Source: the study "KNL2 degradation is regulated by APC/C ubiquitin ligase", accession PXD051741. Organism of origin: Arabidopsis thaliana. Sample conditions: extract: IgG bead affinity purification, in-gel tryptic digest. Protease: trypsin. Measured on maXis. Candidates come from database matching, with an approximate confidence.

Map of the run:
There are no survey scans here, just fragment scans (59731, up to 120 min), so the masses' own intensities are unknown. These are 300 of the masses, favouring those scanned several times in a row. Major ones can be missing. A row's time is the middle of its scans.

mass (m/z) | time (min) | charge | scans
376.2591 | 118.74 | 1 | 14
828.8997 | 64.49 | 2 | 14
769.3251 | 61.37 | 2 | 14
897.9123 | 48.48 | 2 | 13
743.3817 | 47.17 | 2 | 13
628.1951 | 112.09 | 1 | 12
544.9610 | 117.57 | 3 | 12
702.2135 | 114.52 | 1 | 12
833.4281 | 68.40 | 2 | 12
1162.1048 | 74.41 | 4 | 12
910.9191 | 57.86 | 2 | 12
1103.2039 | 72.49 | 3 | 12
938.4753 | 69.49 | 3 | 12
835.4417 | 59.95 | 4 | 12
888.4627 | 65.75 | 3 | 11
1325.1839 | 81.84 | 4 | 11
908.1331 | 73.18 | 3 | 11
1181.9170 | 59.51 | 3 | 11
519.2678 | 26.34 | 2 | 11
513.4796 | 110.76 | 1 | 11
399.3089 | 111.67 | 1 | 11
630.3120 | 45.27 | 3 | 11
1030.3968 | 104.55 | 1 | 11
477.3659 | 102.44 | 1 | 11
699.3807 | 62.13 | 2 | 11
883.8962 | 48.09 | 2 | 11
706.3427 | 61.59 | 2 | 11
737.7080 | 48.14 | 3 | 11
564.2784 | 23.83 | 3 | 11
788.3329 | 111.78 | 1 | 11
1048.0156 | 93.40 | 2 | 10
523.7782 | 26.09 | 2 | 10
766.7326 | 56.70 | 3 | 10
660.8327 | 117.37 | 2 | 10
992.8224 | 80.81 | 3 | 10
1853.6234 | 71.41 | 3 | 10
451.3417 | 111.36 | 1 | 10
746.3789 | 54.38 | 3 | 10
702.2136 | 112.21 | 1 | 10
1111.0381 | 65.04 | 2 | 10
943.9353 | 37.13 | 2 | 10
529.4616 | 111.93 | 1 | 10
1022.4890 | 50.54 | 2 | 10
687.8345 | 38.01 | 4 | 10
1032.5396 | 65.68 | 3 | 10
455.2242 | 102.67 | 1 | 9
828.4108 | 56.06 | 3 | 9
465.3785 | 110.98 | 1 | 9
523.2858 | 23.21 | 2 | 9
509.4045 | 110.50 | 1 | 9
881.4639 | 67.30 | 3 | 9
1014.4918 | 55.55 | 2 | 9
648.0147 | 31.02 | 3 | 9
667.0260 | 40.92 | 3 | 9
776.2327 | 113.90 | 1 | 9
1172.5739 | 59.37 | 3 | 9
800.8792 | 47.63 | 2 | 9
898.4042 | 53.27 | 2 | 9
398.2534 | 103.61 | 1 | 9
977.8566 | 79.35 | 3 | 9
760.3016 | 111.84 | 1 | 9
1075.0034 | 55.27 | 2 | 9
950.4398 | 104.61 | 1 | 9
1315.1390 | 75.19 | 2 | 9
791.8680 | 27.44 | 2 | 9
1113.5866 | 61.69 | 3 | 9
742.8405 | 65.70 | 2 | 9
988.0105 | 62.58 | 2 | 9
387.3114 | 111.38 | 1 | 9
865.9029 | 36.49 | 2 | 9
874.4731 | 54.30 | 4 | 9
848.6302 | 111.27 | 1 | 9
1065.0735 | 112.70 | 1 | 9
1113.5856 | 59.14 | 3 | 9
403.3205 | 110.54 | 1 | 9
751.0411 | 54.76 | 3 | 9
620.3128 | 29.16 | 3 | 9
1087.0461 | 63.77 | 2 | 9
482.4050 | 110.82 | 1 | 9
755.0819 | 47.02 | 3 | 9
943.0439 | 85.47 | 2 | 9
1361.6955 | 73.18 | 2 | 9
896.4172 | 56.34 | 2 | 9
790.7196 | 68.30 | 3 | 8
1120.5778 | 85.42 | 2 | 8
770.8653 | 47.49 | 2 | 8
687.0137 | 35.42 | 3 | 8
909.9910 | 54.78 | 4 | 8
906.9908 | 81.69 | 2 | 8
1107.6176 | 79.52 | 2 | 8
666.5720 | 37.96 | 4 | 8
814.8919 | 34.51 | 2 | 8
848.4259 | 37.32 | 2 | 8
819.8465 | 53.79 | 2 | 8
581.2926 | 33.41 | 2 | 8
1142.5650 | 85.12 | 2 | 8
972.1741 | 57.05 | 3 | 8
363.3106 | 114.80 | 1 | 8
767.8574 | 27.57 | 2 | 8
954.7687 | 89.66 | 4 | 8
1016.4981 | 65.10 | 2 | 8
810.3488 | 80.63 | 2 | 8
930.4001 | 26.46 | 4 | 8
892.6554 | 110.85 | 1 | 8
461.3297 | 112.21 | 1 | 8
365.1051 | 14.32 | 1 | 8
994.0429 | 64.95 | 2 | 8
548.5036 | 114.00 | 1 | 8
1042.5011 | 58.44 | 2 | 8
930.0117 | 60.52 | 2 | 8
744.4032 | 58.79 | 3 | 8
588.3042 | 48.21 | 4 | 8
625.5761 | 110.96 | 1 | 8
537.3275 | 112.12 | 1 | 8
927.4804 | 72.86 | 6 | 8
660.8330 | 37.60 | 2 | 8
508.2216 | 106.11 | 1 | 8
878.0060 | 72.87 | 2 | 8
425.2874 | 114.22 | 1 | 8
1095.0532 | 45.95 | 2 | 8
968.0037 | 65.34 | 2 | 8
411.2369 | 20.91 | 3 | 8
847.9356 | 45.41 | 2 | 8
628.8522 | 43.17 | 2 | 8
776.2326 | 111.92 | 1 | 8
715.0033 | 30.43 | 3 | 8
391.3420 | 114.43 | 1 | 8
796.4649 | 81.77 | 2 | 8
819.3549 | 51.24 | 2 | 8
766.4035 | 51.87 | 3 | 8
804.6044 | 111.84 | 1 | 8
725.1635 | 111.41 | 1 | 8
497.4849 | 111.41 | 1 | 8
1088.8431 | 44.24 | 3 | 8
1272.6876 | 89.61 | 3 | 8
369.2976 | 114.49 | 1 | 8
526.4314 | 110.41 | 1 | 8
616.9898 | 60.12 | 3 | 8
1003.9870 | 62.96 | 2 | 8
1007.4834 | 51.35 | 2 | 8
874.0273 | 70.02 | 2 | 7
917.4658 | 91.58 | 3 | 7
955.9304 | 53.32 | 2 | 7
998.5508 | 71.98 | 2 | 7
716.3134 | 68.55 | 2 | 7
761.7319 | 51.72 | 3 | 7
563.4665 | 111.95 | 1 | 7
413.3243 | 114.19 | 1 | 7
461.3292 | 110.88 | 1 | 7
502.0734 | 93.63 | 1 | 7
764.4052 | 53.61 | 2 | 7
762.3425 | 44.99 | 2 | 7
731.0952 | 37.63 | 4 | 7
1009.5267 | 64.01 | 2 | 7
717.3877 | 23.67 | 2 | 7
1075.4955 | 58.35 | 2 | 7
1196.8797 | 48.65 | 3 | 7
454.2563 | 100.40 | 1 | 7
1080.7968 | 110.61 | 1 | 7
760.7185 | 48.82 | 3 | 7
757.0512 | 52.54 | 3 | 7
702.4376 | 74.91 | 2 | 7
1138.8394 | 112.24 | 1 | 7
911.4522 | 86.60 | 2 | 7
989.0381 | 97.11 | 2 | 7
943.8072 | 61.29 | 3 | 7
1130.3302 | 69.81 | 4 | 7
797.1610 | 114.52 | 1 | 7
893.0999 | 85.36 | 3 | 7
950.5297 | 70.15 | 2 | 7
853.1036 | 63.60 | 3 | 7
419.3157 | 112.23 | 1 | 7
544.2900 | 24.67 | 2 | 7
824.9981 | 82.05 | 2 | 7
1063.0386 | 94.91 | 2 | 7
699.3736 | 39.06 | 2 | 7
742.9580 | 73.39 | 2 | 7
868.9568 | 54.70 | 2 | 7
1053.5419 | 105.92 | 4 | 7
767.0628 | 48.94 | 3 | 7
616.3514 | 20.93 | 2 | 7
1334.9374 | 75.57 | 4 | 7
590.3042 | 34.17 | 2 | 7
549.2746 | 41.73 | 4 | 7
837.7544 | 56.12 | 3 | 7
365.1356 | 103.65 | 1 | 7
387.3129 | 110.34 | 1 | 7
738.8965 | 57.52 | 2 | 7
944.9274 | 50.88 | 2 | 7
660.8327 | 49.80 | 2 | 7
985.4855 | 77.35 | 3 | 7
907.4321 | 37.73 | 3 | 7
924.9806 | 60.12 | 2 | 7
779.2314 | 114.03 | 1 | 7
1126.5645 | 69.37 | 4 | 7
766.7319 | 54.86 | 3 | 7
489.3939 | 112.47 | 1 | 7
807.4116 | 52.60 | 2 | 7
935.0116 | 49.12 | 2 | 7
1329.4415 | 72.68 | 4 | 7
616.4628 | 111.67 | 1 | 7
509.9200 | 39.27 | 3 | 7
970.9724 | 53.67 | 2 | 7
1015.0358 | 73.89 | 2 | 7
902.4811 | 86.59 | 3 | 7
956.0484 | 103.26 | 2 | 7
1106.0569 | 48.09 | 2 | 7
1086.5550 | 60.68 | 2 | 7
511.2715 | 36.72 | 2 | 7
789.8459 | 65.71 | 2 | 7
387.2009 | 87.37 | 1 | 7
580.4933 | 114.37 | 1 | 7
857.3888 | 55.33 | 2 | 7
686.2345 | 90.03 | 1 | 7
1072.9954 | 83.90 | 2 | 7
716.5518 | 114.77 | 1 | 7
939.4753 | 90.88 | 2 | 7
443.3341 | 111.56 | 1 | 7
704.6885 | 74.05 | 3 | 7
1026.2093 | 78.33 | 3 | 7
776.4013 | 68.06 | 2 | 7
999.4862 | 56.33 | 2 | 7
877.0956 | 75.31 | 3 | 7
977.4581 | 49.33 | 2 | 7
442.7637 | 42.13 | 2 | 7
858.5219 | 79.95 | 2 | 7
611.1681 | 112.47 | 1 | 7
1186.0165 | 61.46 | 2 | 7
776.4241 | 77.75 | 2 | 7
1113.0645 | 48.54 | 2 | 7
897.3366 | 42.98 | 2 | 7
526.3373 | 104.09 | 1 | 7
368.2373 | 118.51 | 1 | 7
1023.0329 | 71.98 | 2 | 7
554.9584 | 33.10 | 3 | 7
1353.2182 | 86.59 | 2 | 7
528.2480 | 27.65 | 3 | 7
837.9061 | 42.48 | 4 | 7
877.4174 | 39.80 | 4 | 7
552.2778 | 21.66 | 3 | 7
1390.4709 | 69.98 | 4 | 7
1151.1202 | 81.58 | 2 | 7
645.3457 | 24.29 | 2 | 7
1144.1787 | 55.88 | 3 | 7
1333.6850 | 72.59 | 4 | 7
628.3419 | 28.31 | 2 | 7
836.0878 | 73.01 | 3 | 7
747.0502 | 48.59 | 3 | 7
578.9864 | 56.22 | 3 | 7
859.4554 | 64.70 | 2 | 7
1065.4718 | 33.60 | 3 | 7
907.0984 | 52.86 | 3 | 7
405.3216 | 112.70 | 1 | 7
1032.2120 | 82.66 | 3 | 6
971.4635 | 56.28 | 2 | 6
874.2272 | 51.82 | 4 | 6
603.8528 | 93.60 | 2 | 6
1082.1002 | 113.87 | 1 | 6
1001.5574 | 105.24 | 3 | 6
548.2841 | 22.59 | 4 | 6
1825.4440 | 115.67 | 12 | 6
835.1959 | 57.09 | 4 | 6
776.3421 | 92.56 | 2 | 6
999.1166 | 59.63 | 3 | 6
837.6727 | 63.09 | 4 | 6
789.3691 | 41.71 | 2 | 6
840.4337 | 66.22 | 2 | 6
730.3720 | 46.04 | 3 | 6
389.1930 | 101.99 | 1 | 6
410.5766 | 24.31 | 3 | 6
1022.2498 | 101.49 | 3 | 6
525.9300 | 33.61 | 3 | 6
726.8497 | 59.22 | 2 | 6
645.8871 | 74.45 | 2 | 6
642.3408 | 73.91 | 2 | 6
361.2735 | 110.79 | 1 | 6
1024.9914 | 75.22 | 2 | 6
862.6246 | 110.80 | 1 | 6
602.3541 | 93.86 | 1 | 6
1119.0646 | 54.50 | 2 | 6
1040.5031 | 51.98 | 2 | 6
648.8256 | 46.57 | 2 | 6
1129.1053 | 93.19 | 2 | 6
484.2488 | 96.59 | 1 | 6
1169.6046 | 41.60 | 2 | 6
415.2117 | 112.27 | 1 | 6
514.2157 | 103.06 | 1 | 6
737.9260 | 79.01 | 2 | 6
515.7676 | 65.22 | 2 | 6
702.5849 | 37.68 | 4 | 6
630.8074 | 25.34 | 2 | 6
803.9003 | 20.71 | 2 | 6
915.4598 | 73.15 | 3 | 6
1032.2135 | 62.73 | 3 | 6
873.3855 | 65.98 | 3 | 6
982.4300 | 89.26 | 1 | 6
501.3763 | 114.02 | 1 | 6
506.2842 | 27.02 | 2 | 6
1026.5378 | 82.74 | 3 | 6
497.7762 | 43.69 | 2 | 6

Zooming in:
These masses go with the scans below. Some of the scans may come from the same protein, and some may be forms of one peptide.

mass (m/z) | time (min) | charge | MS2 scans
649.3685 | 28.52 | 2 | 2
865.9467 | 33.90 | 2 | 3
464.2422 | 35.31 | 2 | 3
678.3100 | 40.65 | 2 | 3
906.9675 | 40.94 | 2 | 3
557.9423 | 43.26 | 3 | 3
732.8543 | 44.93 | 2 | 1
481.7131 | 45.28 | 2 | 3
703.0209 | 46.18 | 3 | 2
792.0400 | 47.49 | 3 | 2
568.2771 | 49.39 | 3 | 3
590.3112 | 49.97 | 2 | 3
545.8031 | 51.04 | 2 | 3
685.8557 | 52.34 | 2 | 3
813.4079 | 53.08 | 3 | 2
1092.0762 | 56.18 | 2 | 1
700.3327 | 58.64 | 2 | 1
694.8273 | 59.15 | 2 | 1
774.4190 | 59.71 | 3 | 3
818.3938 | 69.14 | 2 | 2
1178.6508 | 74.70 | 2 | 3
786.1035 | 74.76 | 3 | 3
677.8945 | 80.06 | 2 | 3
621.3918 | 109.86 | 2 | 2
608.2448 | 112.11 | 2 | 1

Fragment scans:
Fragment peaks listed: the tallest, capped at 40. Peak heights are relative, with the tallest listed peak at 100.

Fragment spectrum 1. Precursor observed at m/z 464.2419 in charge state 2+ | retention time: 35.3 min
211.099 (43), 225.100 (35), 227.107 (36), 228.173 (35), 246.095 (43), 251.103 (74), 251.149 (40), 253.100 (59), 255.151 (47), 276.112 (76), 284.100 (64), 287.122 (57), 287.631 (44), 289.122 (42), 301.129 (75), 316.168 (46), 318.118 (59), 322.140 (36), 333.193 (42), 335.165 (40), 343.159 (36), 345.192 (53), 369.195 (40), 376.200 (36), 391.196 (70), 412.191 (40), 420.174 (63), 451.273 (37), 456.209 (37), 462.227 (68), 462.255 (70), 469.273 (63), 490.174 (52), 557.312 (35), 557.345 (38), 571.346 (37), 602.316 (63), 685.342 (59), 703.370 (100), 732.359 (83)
Leading candidate: no confident match

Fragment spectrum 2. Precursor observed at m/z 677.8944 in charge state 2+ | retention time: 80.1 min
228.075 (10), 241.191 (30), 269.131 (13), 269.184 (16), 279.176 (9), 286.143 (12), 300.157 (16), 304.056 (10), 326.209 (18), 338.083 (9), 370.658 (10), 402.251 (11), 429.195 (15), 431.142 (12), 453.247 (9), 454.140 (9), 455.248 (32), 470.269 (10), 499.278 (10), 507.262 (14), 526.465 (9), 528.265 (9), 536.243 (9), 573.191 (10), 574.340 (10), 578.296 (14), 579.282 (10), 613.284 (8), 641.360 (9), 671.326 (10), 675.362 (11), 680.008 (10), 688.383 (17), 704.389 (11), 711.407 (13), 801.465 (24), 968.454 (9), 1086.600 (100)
Leading candidate: (+42.01)-LLGEVLDEALLK
Match probability: 35%
Competing matches: none found
Protein: Exocyst complex component SEC15B (SEC15B, F4JHH5), if the peptide is right
Labelled peaks: 241.191 -> a2, 269.184 -> b2, 326.209 -> b3, 429.195 -> int(LDEA), 455.248 -> b4, 688.383 -> y6, 801.465 -> y7, 1086.600 -> y10

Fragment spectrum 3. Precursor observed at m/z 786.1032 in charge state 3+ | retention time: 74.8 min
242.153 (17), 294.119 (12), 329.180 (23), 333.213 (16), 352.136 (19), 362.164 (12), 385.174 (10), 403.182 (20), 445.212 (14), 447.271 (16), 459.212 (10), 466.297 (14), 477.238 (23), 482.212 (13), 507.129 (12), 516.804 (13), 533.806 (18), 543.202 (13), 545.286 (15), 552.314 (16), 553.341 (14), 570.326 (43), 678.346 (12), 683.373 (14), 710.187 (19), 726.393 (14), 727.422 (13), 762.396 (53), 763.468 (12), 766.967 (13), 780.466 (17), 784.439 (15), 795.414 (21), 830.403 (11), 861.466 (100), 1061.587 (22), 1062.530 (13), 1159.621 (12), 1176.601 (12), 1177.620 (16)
Leading candidate: LQSVAAPLLSSLDSLVEAQTVSK
Match probability: 90%
Competing matches: none found
Protein: Exocyst complex component SEC15B (SEC15B, F4JHH5)
Labelled peaks: 242.153 -> b2, 329.180 -> b3, 333.213 -> y3, 403.182 -> int(SSLD), 545.286 -> y5-NH3, 552.314 -> b6-H2O, 570.326 -> b6, 762.396 -> y7, 780.466 -> b8, 861.466 -> y8, 1061.587 -> y10, 1176.601 -> y11

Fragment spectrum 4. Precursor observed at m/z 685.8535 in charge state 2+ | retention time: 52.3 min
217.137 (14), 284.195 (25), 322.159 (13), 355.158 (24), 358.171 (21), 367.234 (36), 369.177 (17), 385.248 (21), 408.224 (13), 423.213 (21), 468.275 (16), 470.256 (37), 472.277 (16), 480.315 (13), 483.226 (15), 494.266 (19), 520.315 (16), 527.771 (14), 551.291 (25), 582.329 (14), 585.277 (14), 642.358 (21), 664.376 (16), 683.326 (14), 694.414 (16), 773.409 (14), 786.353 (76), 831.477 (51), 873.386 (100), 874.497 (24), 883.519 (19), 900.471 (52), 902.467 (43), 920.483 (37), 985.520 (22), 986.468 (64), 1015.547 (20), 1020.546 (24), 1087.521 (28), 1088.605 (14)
Leading candidate: YWNEIIGGYVR isolated at M+1
Match probability: 55%
Competing matches: none found
Protein: Probable methyltransferase PMT11 (At2g39750, O22285), if the peptide is right
Labelled peaks: 322.159 -> a2, 494.266 -> y4, 551.291 -> y5, 664.376 -> y6, 1020.546 -> y9

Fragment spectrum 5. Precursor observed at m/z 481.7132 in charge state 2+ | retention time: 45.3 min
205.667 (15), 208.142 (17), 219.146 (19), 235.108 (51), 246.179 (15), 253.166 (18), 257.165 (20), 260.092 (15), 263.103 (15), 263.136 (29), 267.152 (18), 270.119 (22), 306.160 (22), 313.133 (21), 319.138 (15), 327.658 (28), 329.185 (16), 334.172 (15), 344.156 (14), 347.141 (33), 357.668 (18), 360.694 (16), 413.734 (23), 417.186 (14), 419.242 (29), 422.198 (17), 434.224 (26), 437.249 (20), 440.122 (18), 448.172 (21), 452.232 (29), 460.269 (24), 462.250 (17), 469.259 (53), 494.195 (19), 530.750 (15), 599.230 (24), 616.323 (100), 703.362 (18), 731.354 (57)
Leading candidate: AC(+57.02)DFFFR
Match probability: 60%
Competing matches: none found
Protein: Exocyst complex component SEC15B (SEC15B, F4JHH5), if the peptide is right
Labelled peaks: 357.668 -> y5-NH3(2+), 452.232 -> y3-NH3, 469.259 -> y3, 616.323 -> y4, 731.354 -> y5

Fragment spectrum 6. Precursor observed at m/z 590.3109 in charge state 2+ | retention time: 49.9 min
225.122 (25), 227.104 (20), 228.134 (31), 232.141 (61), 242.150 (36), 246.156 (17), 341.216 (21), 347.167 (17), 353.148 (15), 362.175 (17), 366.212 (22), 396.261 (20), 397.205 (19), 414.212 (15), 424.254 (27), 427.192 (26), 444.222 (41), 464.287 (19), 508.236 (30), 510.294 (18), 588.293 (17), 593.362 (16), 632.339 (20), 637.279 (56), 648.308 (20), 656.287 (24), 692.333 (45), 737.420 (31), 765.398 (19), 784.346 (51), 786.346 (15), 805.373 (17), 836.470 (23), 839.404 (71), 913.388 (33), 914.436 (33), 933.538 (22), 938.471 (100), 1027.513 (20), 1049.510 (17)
Leading candidate: LQVFFTPN(+0.98)GR
Match probability: 99%
Competing matches: none found
Protein: Probable inactive histone-lysine N-methyltransferase SUVR2 (SUVR2, Q9FNC7)
Labelled peaks: 225.122 -> b2-NH3, 228.134 -> int(QV), 232.141 -> y2, 242.150 -> b2, 341.216 -> b3, 347.167 -> y3, 427.192 -> y4-NH3, 444.222 -> y4, 692.333 -> y6, 839.404 -> y7, 938.471 -> y8, 1049.510 -> y9-NH3

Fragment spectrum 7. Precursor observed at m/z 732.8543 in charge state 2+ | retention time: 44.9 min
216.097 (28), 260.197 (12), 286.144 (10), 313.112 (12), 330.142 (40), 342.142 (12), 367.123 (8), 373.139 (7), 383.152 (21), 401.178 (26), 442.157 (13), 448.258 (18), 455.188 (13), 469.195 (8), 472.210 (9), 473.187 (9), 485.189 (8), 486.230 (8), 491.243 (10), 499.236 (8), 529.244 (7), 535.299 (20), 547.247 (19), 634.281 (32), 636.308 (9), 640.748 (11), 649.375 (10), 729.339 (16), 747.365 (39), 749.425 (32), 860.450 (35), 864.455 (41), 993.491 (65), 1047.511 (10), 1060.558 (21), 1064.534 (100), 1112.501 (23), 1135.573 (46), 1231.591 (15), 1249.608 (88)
Leading candidate: SQNAAEDTLSGMLK
Match probability: 99%
Competing matches: none found
Protein: a variant or close relative of Exocyst complex component SEC15B (SEC15B, F4JHH5)
Labelled peaks: 216.097 -> b2, 260.197 -> y2, 313.112 -> b3-NH3, 330.142 -> b3, 401.178 -> b4, 448.258 -> y4, 455.188 -> b5-NH3, 472.210 -> b5, 535.299 -> y5, 749.425 -> y7, 864.455 -> y8, 993.491 -> y9, 1047.511 -> y10-NH3, 1064.534 -> y10, 1135.573 -> y11, 1231.591 -> y12-H2O, 1249.608 -> y12

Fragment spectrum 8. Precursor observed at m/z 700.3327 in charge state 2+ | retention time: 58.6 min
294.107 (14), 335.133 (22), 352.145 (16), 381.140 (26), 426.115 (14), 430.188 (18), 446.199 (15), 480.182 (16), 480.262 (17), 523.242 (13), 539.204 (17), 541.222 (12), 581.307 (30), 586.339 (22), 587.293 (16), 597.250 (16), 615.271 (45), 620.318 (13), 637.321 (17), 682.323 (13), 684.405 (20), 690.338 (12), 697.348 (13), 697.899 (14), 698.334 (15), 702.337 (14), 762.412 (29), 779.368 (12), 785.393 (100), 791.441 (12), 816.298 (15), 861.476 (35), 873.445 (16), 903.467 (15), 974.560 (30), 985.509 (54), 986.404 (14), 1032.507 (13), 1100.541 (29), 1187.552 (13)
Leading candidate: DPSDSIFGTFGTR
Match probability: 90%
Competing matches: none found
Protein: Exocyst complex component SEC15B (SEC15B, F4JHH5)
Labelled peaks: 480.262 -> y4, 581.307 -> y5, 597.250 -> b6-H2O, 615.271 -> b6, 620.318 -> y6-H2O, 785.393 -> y7, 985.509 -> y9, 1100.541 -> y10, 1187.552 -> y11

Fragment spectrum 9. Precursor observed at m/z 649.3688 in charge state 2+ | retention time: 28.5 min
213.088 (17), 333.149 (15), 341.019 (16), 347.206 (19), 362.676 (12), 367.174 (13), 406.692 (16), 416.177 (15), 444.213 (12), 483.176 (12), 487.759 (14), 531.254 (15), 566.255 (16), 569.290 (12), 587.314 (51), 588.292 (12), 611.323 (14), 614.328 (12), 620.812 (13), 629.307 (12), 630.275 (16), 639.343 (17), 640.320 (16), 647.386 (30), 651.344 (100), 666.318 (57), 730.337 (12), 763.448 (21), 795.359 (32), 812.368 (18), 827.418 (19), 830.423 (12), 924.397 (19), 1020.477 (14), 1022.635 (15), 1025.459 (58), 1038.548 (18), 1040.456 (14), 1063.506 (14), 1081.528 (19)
Leading candidate: no confident match

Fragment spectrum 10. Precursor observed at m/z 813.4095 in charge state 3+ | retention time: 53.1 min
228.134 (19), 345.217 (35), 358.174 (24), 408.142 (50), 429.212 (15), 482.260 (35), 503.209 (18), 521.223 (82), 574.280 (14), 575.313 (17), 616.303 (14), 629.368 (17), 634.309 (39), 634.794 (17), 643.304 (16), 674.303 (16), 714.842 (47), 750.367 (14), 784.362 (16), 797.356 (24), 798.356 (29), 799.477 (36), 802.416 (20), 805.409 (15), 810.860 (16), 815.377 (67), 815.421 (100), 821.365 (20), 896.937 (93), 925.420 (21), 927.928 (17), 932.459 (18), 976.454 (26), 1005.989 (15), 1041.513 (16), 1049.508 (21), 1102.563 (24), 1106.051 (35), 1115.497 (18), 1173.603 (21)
Leading candidate: INLSFAPATGGSNPHLPSMEELR
Match probability: 60%
Competing matches: none found
Protein: Probable inactive histone-lysine N-methyltransferase SUVR2 (SUVR2, Q9FNC7), if the peptide is right
Labelled peaks: 228.134 -> b2, 575.313 -> b5, 896.937 -> y17(2+), 932.459 -> y18(2+), 1005.989 -> y19(2+), 1049.508 -> y20(2+), 1106.051 -> y21(2+)

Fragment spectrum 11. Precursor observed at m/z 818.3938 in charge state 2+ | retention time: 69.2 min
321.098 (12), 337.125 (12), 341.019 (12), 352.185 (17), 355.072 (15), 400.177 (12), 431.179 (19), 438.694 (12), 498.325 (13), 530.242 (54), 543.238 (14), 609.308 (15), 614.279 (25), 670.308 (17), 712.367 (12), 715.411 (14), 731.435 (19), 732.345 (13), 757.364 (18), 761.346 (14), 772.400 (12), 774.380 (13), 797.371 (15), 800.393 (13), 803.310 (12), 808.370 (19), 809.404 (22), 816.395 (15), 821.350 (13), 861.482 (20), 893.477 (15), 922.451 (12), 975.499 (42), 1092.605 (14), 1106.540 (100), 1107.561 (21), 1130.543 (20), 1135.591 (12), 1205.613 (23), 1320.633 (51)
Leading candidate: DSIDVMDEIQEITK
Match probability: 90%
Competing matches: none found
Protein: Probable methyltransferase PMT11 (At2g39750, O22285)
Labelled peaks: 431.179 -> b4, 530.242 -> b5, 731.435 -> y6, 975.499 -> y8, 1106.540 -> y9, 1205.613 -> y10, 1320.633 -> y11

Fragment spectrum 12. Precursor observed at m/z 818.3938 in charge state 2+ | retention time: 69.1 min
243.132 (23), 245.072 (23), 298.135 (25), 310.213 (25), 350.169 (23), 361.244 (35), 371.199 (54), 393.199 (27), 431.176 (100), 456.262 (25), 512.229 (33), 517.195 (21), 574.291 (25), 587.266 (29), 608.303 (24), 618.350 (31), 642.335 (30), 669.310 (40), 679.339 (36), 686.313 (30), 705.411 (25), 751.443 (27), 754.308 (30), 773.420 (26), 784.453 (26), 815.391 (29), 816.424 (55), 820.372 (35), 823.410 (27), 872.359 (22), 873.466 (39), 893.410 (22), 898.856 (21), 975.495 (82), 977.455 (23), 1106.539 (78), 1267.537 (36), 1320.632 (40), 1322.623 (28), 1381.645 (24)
The same precursor as scan 11 and at about the same time. Recurring here: scan 11's b4, y8, y9 and y11.
Leading candidate: DSIDVMDEIQEITK
Match probability: 90%
Competing matches: none found
Protein: Probable methyltransferase PMT11 (At2g39750, O22285)
Labelled peaks: 361.244 -> y3, 431.176 -> b4, 512.229 -> b5-H2O, 618.350 -> y5, 975.495 -> y8, 1106.539 -> y9, 1320.632 -> y11

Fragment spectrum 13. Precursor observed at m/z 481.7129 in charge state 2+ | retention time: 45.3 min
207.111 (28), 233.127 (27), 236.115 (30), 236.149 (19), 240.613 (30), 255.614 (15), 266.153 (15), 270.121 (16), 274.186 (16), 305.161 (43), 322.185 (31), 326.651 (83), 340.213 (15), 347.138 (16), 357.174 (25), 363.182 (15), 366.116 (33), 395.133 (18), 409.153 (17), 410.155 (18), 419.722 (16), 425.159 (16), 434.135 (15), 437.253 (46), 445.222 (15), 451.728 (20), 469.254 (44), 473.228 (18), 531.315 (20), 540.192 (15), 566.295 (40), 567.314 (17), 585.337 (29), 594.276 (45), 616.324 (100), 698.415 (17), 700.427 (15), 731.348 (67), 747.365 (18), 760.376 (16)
Leading candidate: AC(+57.02)DFFFR
Match probability: 80%
Competing matches: none found
Protein: Exocyst complex component SEC15B (SEC15B, F4JHH5), if the peptide is right
Labelled peaks: 305.161 -> y2-NH3, 322.185 -> y2, 357.174 -> y5-H2O(2+), 469.254 -> y3, 616.324 -> y4, 731.348 -> y5

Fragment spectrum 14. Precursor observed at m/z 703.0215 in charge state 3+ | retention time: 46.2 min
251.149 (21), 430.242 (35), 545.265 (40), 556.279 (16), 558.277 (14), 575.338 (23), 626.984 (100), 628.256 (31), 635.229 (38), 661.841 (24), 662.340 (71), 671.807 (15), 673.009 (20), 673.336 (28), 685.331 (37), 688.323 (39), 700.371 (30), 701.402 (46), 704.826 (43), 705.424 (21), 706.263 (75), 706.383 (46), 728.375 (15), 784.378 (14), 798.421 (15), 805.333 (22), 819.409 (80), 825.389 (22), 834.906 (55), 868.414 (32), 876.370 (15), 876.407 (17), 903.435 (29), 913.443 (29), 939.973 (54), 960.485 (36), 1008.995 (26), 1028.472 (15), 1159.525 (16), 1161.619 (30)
Leading candidate: VEPITNMPLSSIHPDSVDR
Match probability: 90%
Competing matches: none found
Protein: a variant or close relative of Probable inactive histone-lysine N-methyltransferase SUVR2 (SUVR2, Q9FNC7)
Labelled peaks: 626.984 -> y17(3+), 661.841 -> y12(2+), 688.323 -> y6, 784.378 -> y14(2+), 825.389 -> y7, 834.906 -> y15(2+), 939.973 -> y17(2+)

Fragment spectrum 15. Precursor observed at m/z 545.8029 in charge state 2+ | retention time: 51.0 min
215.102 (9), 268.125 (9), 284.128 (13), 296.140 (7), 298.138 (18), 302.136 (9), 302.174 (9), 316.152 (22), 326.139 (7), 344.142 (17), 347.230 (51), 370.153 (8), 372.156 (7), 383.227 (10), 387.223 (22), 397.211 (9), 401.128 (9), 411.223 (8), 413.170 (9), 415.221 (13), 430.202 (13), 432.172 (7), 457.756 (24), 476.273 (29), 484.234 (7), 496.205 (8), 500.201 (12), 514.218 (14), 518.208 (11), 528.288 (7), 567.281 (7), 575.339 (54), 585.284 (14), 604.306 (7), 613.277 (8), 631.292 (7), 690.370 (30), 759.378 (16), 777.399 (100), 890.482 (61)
Leading candidate: SLLSDVESLK
Match probability: 99%
Competing matches: none found
Protein: Exocyst complex component SEC15B (SEC15B, F4JHH5)
Labelled peaks: 215.102 -> int(DV), 298.138 -> int(LSD-H2O), 302.136 -> int(SDV), 316.152 -> int(LSD), 347.230 -> y3, 383.227 -> b4-H2O, 415.221 -> int(LSDV), 476.273 -> y4, 575.339 -> y5, 690.370 -> y6, 759.378 -> y7-H2O, 777.399 -> y7, 890.482 -> y8

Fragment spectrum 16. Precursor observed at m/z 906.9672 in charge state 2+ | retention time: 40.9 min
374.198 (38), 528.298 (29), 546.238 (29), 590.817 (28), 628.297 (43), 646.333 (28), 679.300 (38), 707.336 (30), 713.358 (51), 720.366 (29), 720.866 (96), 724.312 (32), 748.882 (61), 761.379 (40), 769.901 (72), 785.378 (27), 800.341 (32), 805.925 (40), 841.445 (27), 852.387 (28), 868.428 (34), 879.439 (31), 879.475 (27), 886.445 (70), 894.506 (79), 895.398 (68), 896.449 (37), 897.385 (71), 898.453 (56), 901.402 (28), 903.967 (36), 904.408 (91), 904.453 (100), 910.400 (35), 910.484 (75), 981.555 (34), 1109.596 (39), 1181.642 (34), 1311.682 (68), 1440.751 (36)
Leading candidate: LISTSVHGVSQAMQVAAN
Match probability: 80%
Competing matches: none found
Protein: Exocyst complex component SEC15B (SEC15B, F4JHH5), if the peptide is right
Labelled peaks: 374.198 -> y4, 590.817 -> b12(2+), 720.366 -> b14(2+), 761.379 -> b15-NH3(2+), 769.901 -> b15(2+), 785.378 -> y16-NH3(2+), 894.506 -> b9, 898.453 -> prec-NH3(2+), 901.402 -> y9-H2O, 981.555 -> b10, 1109.596 -> b11, 1311.682 -> b13

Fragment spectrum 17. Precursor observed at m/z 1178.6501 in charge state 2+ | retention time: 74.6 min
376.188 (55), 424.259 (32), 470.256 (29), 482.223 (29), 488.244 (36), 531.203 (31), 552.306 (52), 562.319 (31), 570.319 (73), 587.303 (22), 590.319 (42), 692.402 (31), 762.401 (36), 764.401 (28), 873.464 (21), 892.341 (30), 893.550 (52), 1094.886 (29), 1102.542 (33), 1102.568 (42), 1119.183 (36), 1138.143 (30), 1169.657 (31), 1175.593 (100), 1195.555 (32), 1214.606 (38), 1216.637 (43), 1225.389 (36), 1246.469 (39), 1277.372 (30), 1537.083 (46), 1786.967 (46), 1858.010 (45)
Leading candidate: LQSVAAPLLSSLDSLVEAQTVSK
Match probability: 60%
Competing matches: none found
Protein: Exocyst complex component SEC15B (SEC15B, F4JHH5), if the peptide is right
Labelled peaks: 552.306 -> b6-H2O, 562.319 -> y5, 570.319 -> b6, 762.401 -> y7, 893.550 -> b9, 1169.657 -> prec-H2O(2+), 1786.967 -> y17, 1858.010 -> y18

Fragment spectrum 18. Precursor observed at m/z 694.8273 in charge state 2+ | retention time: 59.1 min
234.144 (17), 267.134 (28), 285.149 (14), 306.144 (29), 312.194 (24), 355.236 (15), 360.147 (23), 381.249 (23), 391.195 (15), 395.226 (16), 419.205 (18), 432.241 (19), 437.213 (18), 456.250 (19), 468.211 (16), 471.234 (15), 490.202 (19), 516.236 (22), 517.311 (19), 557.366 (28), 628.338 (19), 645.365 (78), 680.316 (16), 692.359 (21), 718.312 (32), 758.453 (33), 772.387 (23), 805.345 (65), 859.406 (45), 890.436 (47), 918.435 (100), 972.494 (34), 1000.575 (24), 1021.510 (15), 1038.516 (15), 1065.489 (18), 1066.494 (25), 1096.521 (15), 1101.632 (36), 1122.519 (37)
Leading candidate: FRDPSDSIFGTF
Match probability: 99%
Competing matches: none found
Protein: Exocyst complex component SEC15B (SEC15B, F4JHH5)
Labelled peaks: 267.134 -> y2, 306.144 -> y3-H2O, 419.205 -> b3, 718.312 -> b6, 805.345 -> b7, 890.436 -> a8, 918.435 -> b8, 1065.489 -> b9, 1122.519 -> b10

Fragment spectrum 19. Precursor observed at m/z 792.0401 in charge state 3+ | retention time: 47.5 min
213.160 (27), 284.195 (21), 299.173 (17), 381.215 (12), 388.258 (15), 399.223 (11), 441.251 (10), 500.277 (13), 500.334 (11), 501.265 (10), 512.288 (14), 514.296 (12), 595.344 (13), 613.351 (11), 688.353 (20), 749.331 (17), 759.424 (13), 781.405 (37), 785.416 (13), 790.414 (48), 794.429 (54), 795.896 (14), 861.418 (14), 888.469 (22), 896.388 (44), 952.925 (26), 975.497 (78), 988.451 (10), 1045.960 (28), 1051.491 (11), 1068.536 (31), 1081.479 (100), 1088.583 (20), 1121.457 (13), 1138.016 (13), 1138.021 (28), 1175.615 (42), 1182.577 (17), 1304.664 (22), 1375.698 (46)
Leading candidate: VLADAIFDSHEDQAIQESEEK
Match probability: 90%
Competing matches: none found
Protein: Probable inactive histone-lysine N-methyltransferase SUVR2 (SUVR2, Q9FNC7)
Labelled peaks: 213.160 -> b2, 284.195 -> b3, 381.215 -> b4-H2O, 399.223 -> b4, 749.331 -> y6, 896.388 -> y15(2+), 952.925 -> y16(2+), 988.451 -> y17(2+), 1045.960 -> y18(2+), 1081.479 -> y19(2+), 1138.021 -> y20(2+)

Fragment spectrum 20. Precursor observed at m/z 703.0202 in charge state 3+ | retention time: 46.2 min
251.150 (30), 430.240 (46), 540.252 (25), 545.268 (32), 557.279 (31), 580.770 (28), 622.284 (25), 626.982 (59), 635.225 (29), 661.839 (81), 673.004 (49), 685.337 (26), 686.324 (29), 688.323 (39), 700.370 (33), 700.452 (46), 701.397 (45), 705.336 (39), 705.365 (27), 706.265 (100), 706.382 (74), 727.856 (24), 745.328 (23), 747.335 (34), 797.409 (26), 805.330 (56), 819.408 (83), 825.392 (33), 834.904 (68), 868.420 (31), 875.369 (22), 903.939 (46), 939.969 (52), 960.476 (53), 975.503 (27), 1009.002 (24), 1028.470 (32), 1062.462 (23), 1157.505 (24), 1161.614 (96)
The same precursor as scan 14 and at about the same time. Shared peaks include scan 14's y6, y7, y12(2+), y15(2+), y17(2+) and y17(3+).
Leading candidate: VEPITNMPLSSIHPDSVDR
Match probability: 90%
Competing matches: none found
Protein: a variant or close relative of Probable inactive histone-lysine N-methyltransferase SUVR2 (SUVR2, Q9FNC7)
Labelled peaks: 626.982 -> y17(3+), 661.839 -> y12(2+), 688.323 -> y6, 825.392 -> y7, 834.904 -> y15(2+), 939.969 -> y17(2+)

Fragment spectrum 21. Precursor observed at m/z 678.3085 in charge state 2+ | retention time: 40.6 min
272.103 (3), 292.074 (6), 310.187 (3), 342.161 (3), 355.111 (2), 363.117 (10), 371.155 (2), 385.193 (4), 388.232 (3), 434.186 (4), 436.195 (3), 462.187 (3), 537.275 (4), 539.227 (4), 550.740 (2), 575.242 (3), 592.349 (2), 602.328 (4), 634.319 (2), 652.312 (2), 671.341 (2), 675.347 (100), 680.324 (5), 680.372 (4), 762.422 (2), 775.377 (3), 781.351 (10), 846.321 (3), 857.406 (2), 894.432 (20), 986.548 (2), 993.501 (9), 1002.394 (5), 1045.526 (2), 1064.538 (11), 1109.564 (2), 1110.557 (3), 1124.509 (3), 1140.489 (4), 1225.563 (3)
Leading candidate: MC(+57.02)AVLEDQFSR
Match probability: 99%
Competing matches: none found
Protein: Exocyst complex component SEC15B (SEC15B, F4JHH5)
Labelled peaks: 292.074 -> b2, 363.117 -> b3, 434.186 -> a4, 462.187 -> b4, 537.275 -> y4, 652.312 -> y5, 781.351 -> y6, 894.432 -> y7, 993.501 -> y8, 1064.538 -> y9

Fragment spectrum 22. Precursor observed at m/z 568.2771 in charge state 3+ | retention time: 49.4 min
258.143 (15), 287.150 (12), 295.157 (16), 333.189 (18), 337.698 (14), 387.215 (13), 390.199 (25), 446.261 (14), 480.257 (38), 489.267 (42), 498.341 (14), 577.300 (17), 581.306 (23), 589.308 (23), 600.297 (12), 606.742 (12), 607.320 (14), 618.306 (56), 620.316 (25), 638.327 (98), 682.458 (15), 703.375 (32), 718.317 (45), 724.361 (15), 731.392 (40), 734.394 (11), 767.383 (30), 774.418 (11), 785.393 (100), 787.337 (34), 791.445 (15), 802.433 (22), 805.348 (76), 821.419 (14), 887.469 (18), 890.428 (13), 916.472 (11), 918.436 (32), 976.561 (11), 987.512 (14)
Relative to scan 8, the neutral mass is about 303.16 Da heavier. Recurring here: that scan's y4, y5 and y7. Shifted by that mass: that scan's b6 to 918.436 (b8 here).
Leading candidate: FRDPSDSIFGTFGTR
Match probability: 99%
Competing matches: none found
Protein: Exocyst complex component SEC15B (SEC15B, F4JHH5)
Labelled peaks: 287.150 -> b2-NH3, 333.189 -> y3, 480.257 -> y4, 581.306 -> y5, 620.316 -> y6-H2O, 638.327 -> y6, 718.317 -> b6, 767.383 -> y7-H2O, 785.393 -> y7, 787.337 -> b7-H2O, 805.348 -> b7, 918.436 -> b8

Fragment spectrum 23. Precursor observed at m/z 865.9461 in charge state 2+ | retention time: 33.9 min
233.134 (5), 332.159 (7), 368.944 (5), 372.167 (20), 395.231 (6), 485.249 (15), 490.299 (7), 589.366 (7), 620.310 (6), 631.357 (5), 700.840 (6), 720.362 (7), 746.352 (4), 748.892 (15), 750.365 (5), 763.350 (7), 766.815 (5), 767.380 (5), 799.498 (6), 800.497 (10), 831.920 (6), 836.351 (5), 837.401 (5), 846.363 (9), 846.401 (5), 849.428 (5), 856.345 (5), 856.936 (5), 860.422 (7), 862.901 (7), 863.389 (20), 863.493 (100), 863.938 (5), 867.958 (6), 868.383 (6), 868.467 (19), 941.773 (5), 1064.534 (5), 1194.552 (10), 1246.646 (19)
Leading candidate: AYHIHQTLSLGDTFK
Match probability: 90%
Competing matches: none found
Protein: Exocyst complex component SEC15B (SEC15B, F4JHH5)
Labelled peaks: 372.167 -> b3, 395.231 -> y3, 485.249 -> b4, 748.892 -> y13(2+), 750.365 -> b6, 767.380 -> y7, 856.936 -> prec-H2O(2+), 1246.646 -> y11

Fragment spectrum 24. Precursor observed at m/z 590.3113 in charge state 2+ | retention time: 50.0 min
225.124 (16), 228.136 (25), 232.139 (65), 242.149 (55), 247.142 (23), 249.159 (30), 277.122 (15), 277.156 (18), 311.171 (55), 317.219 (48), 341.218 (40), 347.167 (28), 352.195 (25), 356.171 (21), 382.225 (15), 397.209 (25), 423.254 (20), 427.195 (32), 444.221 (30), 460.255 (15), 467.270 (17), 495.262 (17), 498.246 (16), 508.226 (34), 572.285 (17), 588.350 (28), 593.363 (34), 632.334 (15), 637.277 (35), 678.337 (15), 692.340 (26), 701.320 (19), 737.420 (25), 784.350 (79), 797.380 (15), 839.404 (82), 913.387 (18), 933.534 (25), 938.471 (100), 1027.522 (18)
The same precursor as scan 6 and at about the same time. Recurring here: that scan's b2, b3, y2, y3, y4, y6, y7 and y8.
Leading candidate: LQVFFTPN(+0.98)GR
Match probability: 99%
Competing matches: none found
Protein: Probable inactive histone-lysine N-methyltransferase SUVR2 (SUVR2, Q9FNC7)
Labelled peaks: 225.124 -> b2-NH3, 232.139 -> y2, 242.149 -> b2, 341.218 -> b3, 347.167 -> y3, 427.195 -> y4-NH3, 444.221 -> y4, 495.262 -> int(VFFT), 692.340 -> y6, 839.404 -> y7, 938.471 -> y8

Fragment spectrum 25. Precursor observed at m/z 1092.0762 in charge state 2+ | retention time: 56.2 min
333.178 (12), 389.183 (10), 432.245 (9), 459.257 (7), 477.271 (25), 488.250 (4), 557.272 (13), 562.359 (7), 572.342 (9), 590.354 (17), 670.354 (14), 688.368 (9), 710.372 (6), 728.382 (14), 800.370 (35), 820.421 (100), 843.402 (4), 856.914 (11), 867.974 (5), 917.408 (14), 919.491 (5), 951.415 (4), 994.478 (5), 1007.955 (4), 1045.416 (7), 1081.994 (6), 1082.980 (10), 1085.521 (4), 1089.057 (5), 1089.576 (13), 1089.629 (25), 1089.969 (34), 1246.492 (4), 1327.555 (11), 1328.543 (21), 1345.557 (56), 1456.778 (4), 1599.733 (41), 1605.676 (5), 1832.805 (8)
Leading candidate: LAATIEEPPALELASSASGEVK
Match probability: 60%
Competing matches: none found
Protein: Probable inactive histone-lysine N-methyltransferase SUVR2 (SUVR2, Q9FNC7), if the peptide is right
Labelled peaks: 432.245 -> y4, 710.372 -> b7-H2O, 728.382 -> b7

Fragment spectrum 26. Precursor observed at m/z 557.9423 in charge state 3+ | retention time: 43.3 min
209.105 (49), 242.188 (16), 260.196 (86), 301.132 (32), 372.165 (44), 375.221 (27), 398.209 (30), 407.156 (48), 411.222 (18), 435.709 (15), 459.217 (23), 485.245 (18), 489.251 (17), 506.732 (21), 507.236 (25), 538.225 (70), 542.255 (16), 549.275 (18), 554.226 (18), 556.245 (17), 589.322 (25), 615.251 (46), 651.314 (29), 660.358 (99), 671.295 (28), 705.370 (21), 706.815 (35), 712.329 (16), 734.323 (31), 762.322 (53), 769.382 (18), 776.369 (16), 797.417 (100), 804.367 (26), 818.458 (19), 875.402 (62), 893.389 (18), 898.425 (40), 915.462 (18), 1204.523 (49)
Leading candidate: AHYQDFIHAVDDLK
Match probability: 99%
Competing matches: none found
Protein: Exocyst complex component SEC15B (SEC15B, F4JHH5)
Labelled peaks: 209.105 -> b2, 242.188 -> y2-H2O, 260.196 -> y2, 301.132 -> int(HY), 372.165 -> b3, 375.221 -> y3, 407.156 -> int(YQD), 506.732 -> b8(2+), 507.236 -> b8(2+) isotope, 542.255 -> b9(2+), 554.226 -> int(YQDF), 589.322 -> y5, 615.251 -> b5, 660.358 -> y6, 706.815 -> b12(2+), 734.323 -> a6, 762.322 -> b6, 797.417 -> y7, 875.402 -> b7

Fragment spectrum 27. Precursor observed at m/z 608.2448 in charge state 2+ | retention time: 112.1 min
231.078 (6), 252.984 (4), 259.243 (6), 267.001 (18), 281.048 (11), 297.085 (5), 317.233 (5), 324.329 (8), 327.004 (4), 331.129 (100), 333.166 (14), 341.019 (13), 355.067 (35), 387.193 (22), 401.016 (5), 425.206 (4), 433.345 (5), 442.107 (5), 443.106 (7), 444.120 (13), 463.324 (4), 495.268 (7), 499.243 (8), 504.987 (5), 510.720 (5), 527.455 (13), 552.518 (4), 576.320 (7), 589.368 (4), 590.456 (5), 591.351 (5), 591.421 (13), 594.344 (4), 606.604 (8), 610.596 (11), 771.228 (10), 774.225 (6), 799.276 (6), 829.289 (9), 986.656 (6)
Leading candidate: EKEM(+15.99)C(+57.02)ESMR
Match probability: 45%
Competing matches: EKEMC(+57.02)ESM(+15.99)R, 15%
Localization is not certain.
Protein: Trans-Golgi network-localized SYP41-interacting protein 1 (TNO1, F4I9A2), if the peptide is right
Labelled peaks (first sequence): 387.193 -> b3, 829.289 -> y6

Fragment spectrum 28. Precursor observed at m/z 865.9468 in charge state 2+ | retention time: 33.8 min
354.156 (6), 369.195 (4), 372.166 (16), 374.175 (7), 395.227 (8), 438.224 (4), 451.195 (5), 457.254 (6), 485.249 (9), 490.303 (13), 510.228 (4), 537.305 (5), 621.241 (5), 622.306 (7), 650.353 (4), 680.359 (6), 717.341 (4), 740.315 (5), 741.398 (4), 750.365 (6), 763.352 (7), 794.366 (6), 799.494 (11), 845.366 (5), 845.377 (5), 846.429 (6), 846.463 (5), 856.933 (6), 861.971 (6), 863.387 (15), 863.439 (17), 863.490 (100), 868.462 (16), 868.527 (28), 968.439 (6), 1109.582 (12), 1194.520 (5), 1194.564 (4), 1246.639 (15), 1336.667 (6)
Same precursor as scan 23 and at about the same time. Shared peaks include scan 23's b3, b4, b6, y3 and y11.
Leading candidate: AYHIHQTLSLGDTFK
Match probability: 90%
Competing matches: none found
Protein: Exocyst complex component SEC15B (SEC15B, F4JHH5)
Labelled peaks: 354.156 -> b3-H2O, 372.166 -> b3, 395.227 -> y3, 457.254 -> a4, 485.249 -> b4, 622.306 -> b5, 680.359 -> y6, 750.365 -> b6, 856.933 -> prec-H2O(2+), 863.439 -> y8-NH3, 1109.582 -> y10, 1246.639 -> y11, 1336.667 -> b12

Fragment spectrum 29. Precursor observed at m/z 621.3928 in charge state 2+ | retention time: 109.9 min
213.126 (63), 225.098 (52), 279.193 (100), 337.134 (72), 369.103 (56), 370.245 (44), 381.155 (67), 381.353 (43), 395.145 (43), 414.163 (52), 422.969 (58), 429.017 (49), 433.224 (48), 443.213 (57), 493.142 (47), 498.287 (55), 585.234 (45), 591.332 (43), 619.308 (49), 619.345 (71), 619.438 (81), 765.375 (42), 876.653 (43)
Leading candidate: no confident match

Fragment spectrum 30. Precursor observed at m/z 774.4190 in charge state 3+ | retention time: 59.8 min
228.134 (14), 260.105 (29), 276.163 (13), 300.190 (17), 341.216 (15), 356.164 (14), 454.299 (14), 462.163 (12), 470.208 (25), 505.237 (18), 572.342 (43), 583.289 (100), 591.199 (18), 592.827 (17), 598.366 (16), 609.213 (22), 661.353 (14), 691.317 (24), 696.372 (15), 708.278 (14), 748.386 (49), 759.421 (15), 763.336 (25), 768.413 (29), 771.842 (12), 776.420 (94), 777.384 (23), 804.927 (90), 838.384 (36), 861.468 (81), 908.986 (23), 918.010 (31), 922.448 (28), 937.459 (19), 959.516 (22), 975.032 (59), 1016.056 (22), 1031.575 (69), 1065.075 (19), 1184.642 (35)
Leading candidate: QMINLLLSSHPENFVNPVIR
Match probability: 90%
Competing matches: none found
Protein: Exocyst complex component SEC15B (SEC15B, F4JHH5)
Labelled peaks: 228.134 -> int(IN), 260.105 -> b2, 341.216 -> int(INL), 356.164 -> b3-NH3, 454.299 -> int(INLL), 470.208 -> b4-NH3, 583.289 -> b5-NH3, 592.827 -> y10(2+), 598.366 -> y5, 661.353 -> y11(2+), 696.372 -> b6-NH3, 748.386 -> y13(2+), 768.413 -> prec-H2O(3+), 804.927 -> y14(2+), 861.468 -> y15(2+), 918.010 -> y16(2+), 975.032 -> y17(2+), 1031.575 -> y18(2+), 1184.642 -> y10

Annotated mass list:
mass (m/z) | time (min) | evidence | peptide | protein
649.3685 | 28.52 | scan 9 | not assigned | -
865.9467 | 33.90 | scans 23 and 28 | AYHIHQTLSLGDTFK | SEC15B
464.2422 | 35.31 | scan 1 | not assigned | -
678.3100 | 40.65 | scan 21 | MC(+57.02)AVLEDQFSR | SEC15B
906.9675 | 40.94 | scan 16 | LISTSVHGVSQAMQVAAN (uncertain) | SEC15B, if the peptide is right
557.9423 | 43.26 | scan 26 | AHYQDFIHAVDDLK | SEC15B
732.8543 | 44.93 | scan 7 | SQNAAEDTLSGMLK | a variant or close relative of SEC15B
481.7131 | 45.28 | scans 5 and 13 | AC(+57.02)DFFFR (uncertain) | SEC15B, if the peptide is right
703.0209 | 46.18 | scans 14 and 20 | VEPITNMPLSSIHPDSVDR | a variant or close relative of SUVR2
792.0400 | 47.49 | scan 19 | VLADAIFDSHEDQAIQESEEK | SUVR2
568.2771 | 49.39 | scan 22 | FRDPSDSIFGTFGTR | SEC15B
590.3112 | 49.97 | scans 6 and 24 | LQVFFTPN(+0.98)GR | SUVR2
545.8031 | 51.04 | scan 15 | SLLSDVESLK | SEC15B
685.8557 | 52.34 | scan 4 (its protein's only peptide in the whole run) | YWNEIIGGYVR isolated at M+1 (uncertain) | At2g39750, if the peptide is right (rests on one peptide)
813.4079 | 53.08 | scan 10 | INLSFAPATGGSNPHLPSMEELR (uncertain) | SUVR2, if the peptide is right
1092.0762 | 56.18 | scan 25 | LAATIEEPPALELASSASGEVK (uncertain) | SUVR2, if the peptide is right
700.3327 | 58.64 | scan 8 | DPSDSIFGTFGTR | SEC15B
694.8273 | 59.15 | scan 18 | FRDPSDSIFGTF | SEC15B
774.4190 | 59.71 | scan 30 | QMINLLLSSHPENFVNPVIR | SEC15B
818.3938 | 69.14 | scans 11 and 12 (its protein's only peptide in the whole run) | DSIDVMDEIQEITK | At2g39750 (rests on one peptide)
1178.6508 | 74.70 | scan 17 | LQSVAAPLLSSLDSLVEAQTVSK (uncertain) | SEC15B, if the peptide is right
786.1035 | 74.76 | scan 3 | LQSVAAPLLSSLDSLVEAQTVSK | SEC15B
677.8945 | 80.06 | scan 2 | (+42.01)-LLGEVLDEALLK (only a guess) | SEC15B, if the peptide is right
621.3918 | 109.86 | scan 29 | not assigned | -
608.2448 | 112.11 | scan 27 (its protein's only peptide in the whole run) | EKEM(+15.99)C(+57.02)ESMR (only a guess) | TNO1, if the peptide is right (rests on one peptide)

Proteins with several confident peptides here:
- Scans 3, 7, 8, 15, 18, 21, 22, 23, 26, 28 and 30: 10 peptides of Exocyst complex component SEC15B (SEC15B, F4JHH5) or of its close relatives. Scans 2, 5, 13, 16 and 17 may belong here too.
- Scans 6, 14, 19, 20 and 24: 3 peptides of Probable inactive histone-lysine N-methyltransferase SUVR2 (SUVR2, Q9FNC7) or of its close relatives. Scans 10 and 25 may belong here too.